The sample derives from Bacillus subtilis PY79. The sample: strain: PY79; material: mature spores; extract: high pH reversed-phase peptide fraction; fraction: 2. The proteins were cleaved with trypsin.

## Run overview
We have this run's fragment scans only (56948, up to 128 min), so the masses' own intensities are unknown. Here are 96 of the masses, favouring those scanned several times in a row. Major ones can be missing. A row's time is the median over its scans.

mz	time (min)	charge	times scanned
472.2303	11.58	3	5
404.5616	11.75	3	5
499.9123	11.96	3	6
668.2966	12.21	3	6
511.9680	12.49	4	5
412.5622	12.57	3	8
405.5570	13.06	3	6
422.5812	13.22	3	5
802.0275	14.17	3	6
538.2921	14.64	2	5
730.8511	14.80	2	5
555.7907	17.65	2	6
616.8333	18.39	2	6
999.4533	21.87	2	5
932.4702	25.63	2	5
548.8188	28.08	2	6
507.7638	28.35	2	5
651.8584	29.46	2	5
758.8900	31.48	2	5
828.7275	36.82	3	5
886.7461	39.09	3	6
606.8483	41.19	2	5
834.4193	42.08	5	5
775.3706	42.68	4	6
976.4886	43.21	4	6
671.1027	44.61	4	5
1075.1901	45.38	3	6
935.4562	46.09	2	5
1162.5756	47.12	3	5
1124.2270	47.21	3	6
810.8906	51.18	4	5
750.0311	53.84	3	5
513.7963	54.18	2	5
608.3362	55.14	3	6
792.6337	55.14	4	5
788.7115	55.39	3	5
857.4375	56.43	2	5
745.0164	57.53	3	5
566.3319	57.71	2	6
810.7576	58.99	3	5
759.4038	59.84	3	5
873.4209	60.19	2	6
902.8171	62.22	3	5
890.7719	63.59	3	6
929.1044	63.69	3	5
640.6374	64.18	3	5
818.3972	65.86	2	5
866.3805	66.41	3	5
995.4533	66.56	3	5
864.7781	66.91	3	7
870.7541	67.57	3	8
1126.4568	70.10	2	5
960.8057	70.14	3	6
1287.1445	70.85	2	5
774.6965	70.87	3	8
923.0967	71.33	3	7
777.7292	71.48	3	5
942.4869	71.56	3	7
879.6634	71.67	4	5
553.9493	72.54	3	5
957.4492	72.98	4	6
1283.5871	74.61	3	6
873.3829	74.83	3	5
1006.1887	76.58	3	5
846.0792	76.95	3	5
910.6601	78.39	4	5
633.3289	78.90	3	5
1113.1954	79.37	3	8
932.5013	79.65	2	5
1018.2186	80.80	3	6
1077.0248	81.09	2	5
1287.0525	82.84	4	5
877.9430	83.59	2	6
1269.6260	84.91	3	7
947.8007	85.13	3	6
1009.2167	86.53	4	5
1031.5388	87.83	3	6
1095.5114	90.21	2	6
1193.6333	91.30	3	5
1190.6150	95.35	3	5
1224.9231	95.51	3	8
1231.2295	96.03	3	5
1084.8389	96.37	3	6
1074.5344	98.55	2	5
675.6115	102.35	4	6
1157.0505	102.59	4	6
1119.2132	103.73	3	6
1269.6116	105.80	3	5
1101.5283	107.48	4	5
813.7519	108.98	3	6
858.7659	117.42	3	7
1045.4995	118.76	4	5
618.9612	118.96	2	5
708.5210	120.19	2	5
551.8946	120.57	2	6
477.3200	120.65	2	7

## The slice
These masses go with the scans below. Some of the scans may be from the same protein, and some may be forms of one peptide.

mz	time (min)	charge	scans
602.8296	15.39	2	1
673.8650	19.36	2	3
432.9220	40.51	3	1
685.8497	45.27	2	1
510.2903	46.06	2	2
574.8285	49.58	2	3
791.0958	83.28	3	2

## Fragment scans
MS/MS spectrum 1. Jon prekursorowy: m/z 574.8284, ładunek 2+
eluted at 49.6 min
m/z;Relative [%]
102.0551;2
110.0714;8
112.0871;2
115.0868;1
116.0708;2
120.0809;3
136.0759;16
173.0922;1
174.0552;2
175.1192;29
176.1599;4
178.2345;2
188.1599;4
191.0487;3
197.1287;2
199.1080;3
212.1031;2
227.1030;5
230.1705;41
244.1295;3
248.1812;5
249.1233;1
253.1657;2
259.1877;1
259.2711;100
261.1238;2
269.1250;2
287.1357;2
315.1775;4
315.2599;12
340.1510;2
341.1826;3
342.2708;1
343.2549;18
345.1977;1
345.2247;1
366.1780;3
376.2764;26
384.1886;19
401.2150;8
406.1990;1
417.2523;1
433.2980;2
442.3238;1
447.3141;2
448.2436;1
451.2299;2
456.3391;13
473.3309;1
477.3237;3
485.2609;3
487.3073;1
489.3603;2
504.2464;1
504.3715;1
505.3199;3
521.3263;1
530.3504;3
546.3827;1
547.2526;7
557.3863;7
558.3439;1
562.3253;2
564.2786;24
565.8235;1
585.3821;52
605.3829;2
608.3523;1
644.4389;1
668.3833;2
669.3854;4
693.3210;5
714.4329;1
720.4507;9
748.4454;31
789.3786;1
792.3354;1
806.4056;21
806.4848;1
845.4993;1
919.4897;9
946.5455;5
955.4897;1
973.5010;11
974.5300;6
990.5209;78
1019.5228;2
Sequence: (+229.16)-ILEYPER, secure, 99%
Source protein: UvrABC system protein A (uvrA, O34863)
Fragment matches: b3 = 585.3821 | whole tag = 230.1705 | b4 = 748.4454 | y1 = 175.1192 | y4 = 564.2786 | y6 = 806.4056 | y3-NH3 = 384.1886 | b1 = 343.2549 | Y immonium = 136.0759 | b2 = 456.3391 | a1 = 315.2599 | a4 = 720.4507 | y3 = 401.2150 | y4-NH3 = 547.2526 | a3 = 557.3863 | internal PE = 227.1030 | y5 = 693.3210 | internal PE-CO = 199.1080 | y2-NH3 = 287.1357 | R-NH3 immonium = 112.0871 | internal YP = 261.1238 | E immonium = 102.0551 | p-H2O 2+ = 565.8235 | b5 = 845.4993 | internal LEY = 406.1990 | y6-NH3 = 789.3786

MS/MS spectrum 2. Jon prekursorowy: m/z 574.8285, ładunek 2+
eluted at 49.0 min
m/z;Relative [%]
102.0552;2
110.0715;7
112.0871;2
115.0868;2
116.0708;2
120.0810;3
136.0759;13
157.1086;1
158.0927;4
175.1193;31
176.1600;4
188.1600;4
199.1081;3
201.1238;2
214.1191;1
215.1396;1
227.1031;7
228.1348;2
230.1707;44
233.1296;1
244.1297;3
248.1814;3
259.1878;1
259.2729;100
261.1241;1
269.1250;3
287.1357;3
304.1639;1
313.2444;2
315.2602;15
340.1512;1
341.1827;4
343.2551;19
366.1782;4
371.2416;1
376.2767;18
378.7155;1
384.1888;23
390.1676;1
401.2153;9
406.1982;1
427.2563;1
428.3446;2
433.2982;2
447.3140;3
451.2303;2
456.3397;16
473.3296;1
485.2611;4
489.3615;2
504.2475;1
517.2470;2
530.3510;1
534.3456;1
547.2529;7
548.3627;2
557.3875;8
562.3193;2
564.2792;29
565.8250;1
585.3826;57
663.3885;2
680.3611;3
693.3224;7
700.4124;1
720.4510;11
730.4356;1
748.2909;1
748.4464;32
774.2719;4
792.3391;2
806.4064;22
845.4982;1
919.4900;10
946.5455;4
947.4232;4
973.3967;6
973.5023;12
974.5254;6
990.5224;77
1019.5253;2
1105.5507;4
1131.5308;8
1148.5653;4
The same precursor as scan 1. The peaks in common include scan 1's b3, b4, b5, y1, y3, y4, y5 and y6.
Sequence: (+229.16)-ILEYPER, secure, 99%
Source protein: UvrABC system protein A (uvrA, O34863)
Fragment matches: b3 = 585.3826 | whole tag = 230.1707 | b4 = 748.4464 | y1 = 175.1193 | y4 = 564.2792 | y3-NH3 = 384.1888 | y6 = 806.4064 | b1 = 343.2551 | b2 = 456.3397 | a1 = 315.2602 | Y immonium = 136.0759 | a4 = 720.4510 | y3 = 401.2153 | a3 = 557.3875 | y4-NH3 = 547.2529 | internal PE = 227.1031 | y5 = 693.3224 | y1-NH3 = 158.0927 | internal PE-CO = 199.1081 | y2-NH3 = 287.1357 | R-NH3 immonium = 112.0871 | E immonium = 102.0552 | a2 = 428.3446 | internal EYP = 390.1676 | internal LEY = 406.1982 | b5 = 845.4982 | internal YP = 261.1241 | internal YP-CO = 233.1296 | y2 = 304.1639 | b4-H2O = 730.4356 | p-H2O 2+ = 565.8250 | y1-H2O = 157.1086

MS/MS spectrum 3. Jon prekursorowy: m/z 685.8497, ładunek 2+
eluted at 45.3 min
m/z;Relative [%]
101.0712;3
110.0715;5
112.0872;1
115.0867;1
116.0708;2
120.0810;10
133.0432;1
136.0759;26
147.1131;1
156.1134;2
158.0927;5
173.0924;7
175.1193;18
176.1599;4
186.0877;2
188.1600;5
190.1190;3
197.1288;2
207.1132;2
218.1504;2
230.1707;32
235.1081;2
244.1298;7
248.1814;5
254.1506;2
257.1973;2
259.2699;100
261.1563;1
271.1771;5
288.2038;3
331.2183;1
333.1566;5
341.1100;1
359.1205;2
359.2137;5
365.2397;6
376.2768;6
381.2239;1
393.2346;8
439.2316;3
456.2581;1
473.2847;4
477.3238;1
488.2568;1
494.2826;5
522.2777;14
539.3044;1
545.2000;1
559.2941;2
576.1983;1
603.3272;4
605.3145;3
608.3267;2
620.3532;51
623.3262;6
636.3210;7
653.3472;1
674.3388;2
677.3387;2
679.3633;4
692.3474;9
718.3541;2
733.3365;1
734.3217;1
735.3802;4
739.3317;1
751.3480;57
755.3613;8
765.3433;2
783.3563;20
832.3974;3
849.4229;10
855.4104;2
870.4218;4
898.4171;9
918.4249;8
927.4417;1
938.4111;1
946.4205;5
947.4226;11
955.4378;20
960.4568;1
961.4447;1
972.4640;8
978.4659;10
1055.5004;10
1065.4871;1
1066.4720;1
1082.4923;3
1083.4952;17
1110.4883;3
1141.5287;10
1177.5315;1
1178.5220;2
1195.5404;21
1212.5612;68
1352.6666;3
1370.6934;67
Sequence: (+229.16)-YENDFGQIR, secure, 99%
Source protein: UvrABC system protein A (uvrA, O34863)
Fragment matches: p = 1370.6934 | b4 = 751.3480 | y5 = 620.3532 | whole tag = 230.1707 | Y immonium = 136.0759 | b6 = 955.4378 | y1 = 175.1193 | b7 = 1083.4952 | b2 = 522.2777 | y7 = 849.4229 | y8 = 978.4659 | F immonium = 120.0810 | a7 = 1055.5004 | b5 = 898.4171 | b1 = 393.2346 | b3 = 636.3210 | a1 = 365.2397 | a2 = 494.2826 | y2-NH3 = 271.1771 | y1-NH3 = 158.0927 | internal FGQ = 333.1566 | y5-NH3 = 603.3272 | y6 = 735.3802 | a5 = 870.4218 | y4 = 473.2847 | Q immonium = 101.0712 | y7-NH3 = 832.3974 | y2 = 288.2038 | internal END = 359.1205 | p-NH3 2+ = 677.3387 | a3 = 608.3267 | y6-NH3 = 718.3541 | y8-H2O = 960.4568 | R-NH3 immonium = 112.0872 | y8-NH3 = 961.4447 | a6 = 927.4417 | b4-NH3 = 734.3217 | internal END-H2O = 341.1100 | b4-H2O = 733.3365 | b7-H2O = 1065.4871 | y4-NH3 = 456.2581 | b7-NH3 = 1066.4720 | b6-NH3 = 938.4111

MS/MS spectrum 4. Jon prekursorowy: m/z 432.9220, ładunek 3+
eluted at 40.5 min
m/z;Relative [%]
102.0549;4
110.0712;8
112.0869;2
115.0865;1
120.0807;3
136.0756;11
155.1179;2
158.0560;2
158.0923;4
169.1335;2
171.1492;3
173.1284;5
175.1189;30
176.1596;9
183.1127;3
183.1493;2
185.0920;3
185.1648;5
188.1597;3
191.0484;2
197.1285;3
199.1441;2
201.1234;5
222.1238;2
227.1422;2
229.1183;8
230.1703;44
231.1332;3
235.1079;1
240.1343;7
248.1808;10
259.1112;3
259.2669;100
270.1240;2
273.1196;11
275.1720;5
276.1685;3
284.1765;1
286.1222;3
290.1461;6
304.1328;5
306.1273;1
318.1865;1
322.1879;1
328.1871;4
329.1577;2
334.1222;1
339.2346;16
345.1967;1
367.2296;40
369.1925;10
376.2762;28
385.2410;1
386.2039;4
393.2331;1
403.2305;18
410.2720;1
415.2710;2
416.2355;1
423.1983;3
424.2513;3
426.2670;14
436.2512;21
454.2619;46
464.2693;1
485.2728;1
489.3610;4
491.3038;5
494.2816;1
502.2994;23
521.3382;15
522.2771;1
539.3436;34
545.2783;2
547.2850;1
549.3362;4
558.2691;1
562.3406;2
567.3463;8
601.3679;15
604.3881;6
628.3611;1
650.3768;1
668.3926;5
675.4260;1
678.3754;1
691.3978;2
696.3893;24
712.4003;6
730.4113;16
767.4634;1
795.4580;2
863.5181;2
Sequence: (+229.16)-HSIEVVIDR, secure, 99%
Source protein: UvrABC system protein A (uvrA, O34863)
Fragment matches: b2 = 454.2619 | whole tag = 230.1703 | b1 = 367.2296 | y1 = 175.1189 | b4 = 696.3893 | y4 = 502.2994 | b2-H2O = 436.2512 | y3 = 403.2305 | y6 = 730.4113 | a1 = 339.2346 | y5 = 601.3679 | a2 = 426.2670 | y2-NH3 = 273.1196 | b3 = 567.3463 | H immonium = 110.0712 | internal EV = 229.1183 | y2 = 290.1461 | y6-H2O = 712.4003 | a4 = 668.3926 | internal SI = 201.1234 | internal SI-CO = 173.1284 | b3-H2O 2+ = 275.1720 | y3-NH3 = 386.2039 | y1-NH3 = 158.0923 | internal EVV = 328.1871 | b3-H2O = 549.3362 | E immonium = 102.0549 | internal SI-H2O = 183.1127 | internal VV-CO = 171.1492 | internal VV = 199.1441 | b5 = 795.4580 | R-NH3 immonium = 112.0869 | y4-NH3 = 485.2728 | b4-H2O = 678.3754 | b3 2+ = 284.1765 | a5 = 767.4634

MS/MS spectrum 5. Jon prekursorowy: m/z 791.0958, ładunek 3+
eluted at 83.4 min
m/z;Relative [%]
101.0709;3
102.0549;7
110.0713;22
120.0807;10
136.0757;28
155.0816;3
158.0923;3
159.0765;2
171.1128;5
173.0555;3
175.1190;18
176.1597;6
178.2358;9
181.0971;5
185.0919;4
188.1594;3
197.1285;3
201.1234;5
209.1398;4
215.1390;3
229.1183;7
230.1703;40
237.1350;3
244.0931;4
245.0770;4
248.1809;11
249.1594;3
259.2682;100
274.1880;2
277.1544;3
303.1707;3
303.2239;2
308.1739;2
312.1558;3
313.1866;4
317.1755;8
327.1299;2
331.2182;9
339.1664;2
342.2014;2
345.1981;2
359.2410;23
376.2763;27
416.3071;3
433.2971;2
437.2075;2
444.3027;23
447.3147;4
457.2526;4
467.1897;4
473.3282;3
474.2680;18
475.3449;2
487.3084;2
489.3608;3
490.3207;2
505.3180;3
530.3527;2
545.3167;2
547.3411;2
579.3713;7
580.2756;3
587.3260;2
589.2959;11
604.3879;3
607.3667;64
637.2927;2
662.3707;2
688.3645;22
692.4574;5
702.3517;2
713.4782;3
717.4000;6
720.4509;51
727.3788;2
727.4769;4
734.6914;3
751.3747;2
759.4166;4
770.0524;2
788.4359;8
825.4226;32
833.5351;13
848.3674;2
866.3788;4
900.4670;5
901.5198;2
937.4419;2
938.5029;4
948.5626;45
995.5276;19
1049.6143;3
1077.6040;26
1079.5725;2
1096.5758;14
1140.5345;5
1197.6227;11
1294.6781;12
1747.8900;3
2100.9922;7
Sequence: (+229.16)-TLYILDEPTTGLHVDDIAR, secure, 99%
Source protein: UvrABC system protein A (uvrA, O34863)
Fragment matches: b3 = 607.3667 | b4 = 720.4509 | b6 = 948.5626 | whole tag = 230.1703 | y7 = 825.4226 | Y immonium = 136.0757 | b7 = 1077.6040 | y3 = 359.2410 | b2 = 444.3027 | H immonium = 110.0713 | y6 = 688.3645 | y9 = 995.5276 | y4 = 474.2680 | y1 = 175.1190 | y10 = 1096.5758 | b5 = 833.5351 | y12 = 1294.6781 | y5 = 589.2959 | y11 = 1197.6227 | b1 = 331.2182 | E immonium = 102.0549 | internal LD = 229.1183 | a3 = 579.3713 | a4 = 692.4574 | internal GL = 171.1128 | internal LD-CO = 201.1234 | internal HV-CO = 209.1398 | internal HVDD = 467.1897 | y8 = 938.5029 | internal DE = 245.0770 | y1-NH3 = 158.0923 | internal HV = 237.1350 | internal LY-CO = 249.1594 | a7 = 1049.6143 | internal LY = 277.1544 | a2 = 416.3071 | y16-NH3 = 1747.8900 | internal ILD = 342.2014 | internal TG = 159.0765 | a1 = 303.2239 | internal GLH = 308.1739

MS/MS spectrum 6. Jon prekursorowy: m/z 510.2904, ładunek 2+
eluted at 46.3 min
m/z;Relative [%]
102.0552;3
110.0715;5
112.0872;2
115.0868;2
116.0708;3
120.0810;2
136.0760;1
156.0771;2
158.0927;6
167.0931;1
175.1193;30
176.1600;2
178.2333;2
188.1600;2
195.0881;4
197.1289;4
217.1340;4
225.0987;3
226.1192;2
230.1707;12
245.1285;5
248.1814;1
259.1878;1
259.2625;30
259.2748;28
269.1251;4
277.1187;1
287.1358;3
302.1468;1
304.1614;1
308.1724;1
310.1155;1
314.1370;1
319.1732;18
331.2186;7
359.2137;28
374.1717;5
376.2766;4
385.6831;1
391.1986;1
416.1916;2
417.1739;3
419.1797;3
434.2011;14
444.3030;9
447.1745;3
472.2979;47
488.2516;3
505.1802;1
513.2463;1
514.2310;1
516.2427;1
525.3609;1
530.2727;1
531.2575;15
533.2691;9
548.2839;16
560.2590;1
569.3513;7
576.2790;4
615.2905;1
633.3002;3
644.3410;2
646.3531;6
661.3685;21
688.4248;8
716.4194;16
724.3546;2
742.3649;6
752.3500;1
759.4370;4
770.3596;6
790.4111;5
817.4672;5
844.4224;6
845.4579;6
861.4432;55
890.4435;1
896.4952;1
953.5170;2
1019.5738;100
Sequence: unidentified

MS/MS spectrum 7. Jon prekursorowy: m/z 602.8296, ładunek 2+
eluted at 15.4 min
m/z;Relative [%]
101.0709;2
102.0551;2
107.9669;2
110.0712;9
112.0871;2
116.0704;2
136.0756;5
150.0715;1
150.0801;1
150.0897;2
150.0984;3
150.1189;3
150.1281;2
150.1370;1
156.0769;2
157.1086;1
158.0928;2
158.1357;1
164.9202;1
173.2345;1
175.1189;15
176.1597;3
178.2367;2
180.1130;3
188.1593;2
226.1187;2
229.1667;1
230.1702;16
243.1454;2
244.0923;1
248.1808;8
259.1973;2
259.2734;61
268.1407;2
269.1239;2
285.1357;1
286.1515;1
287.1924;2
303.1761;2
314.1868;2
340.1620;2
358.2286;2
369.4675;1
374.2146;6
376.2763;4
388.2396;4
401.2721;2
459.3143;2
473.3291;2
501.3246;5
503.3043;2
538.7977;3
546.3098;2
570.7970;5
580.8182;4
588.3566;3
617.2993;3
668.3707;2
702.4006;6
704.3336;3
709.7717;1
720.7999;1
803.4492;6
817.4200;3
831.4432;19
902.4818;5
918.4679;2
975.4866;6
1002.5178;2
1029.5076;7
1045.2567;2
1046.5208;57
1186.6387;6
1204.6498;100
Sequence: (+229.16)-GTLSGGEAQR, secure, 99%
Source protein: UvrABC system protein A (uvrA, O34863)
Fragment matches: p = 1204.6498 | b7 = 831.4432 | whole tag = 230.1702 | y1 = 175.1189 | b6 = 702.4006 | a7 = 803.4492 | y3 = 374.2146 | b3 = 501.3246 | b8 = 902.4818 | b2 = 388.2396 | y7 = 704.3336 | y6 = 617.2993 | y8 = 817.4200 | b4 = 588.3566 | y9 = 918.4679 | y1-NH3 = 158.0928 | E immonium = 102.0551 | R-NH3 immonium = 112.0871 | a1 = 259.1973 | a3 = 473.3291 | b1 = 287.1924 | y2 = 303.1761 | Q immonium = 101.0709 | y1-H2O = 157.1086 | y2-NH3 = 286.1515

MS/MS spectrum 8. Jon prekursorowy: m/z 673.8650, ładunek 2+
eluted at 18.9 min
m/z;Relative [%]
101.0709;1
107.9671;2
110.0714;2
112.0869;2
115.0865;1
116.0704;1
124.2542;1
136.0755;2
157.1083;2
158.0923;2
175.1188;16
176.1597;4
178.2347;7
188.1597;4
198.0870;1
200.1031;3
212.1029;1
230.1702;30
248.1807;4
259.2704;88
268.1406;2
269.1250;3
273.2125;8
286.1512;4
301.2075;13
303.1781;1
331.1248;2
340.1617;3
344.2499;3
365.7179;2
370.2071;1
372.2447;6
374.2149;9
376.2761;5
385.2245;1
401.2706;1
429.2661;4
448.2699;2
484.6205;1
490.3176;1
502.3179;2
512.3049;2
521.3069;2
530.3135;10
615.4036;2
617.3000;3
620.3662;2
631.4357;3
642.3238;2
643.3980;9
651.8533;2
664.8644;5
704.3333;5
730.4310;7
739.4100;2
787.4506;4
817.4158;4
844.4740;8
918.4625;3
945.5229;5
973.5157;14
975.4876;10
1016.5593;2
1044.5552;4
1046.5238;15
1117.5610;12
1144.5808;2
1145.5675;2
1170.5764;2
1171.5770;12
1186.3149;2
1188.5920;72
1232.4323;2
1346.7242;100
Compared with scan 7, the neutral mass is about 142.07 Da heavier. Recurring here: that scan's y1, y2, y3, y6, y7, y8 and y9. Moved by the same mass: scan 7's b1 to 429.2661 (b3 here), b2 to 530.3135 (b4 here), b3 to 643.3980 (b5 here), b4 to 730.4310 (b6 here), b6 to 844.4740 (b8 here).
Sequence: (+229.16)-AAGTLSGGEAQR, secure, 99%
Source protein: UvrABC system protein A (uvrA, O34863)
Fragment matches: p = 1346.7242 | whole tag = 230.1702 | y1 = 175.1188 | y11 = 1046.5238 | b9 = 973.5157 | b1 = 301.2075 | b4 = 530.3135 | y10 = 975.4876 | b5 = 643.3980 | y3 = 374.2149 | a1 = 273.2125 | b8 = 844.4740 | b6 = 730.4310 | b2 = 372.2447 | y7 = 704.3333 | a9 = 945.5229 | p-H2O 2+ = 664.8644 | b7 = 787.4506 | b3 = 429.2661 | b10 = 1044.5552 | y2-NH3 = 286.1512 | y8 = 817.4158 | y9 = 918.4625 | y6 = 617.3000 | a2 = 344.2499 | a10 = 1016.5593 | y1-NH3 = 158.0923 | a5 = 615.4036 | a4 = 502.3179 | R-NH3 immonium = 112.0869 | y1-H2O = 157.1083 | internal SGGE = 331.1248 | b4-H2O = 512.3049 | y2 = 303.1781 | a3 = 401.2706 | Q immonium = 101.0709

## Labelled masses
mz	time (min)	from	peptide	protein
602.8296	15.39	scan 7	(+229.16)-GTLSGGEAQR	uvrA
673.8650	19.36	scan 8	(+229.16)-AAGTLSGGEAQR	uvrA
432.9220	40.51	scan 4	(+229.16)-HSIEVVIDR	uvrA
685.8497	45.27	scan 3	(+229.16)-YENDFGQIR	uvrA
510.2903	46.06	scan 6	not assigned	-
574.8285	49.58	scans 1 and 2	(+229.16)-ILEYPER	uvrA
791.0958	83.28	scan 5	(+229.16)-TLYILDEPTTGLHVDDIAR	uvrA

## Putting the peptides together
- Scans 1, 2, 3, 4, 5, 7 and 8: 6 peptides of UvrABC system protein A (uvrA, O34863). These scans cover residues 141-147, 200-208, 360-368, 483-494 and 850-868 of its 957 residues.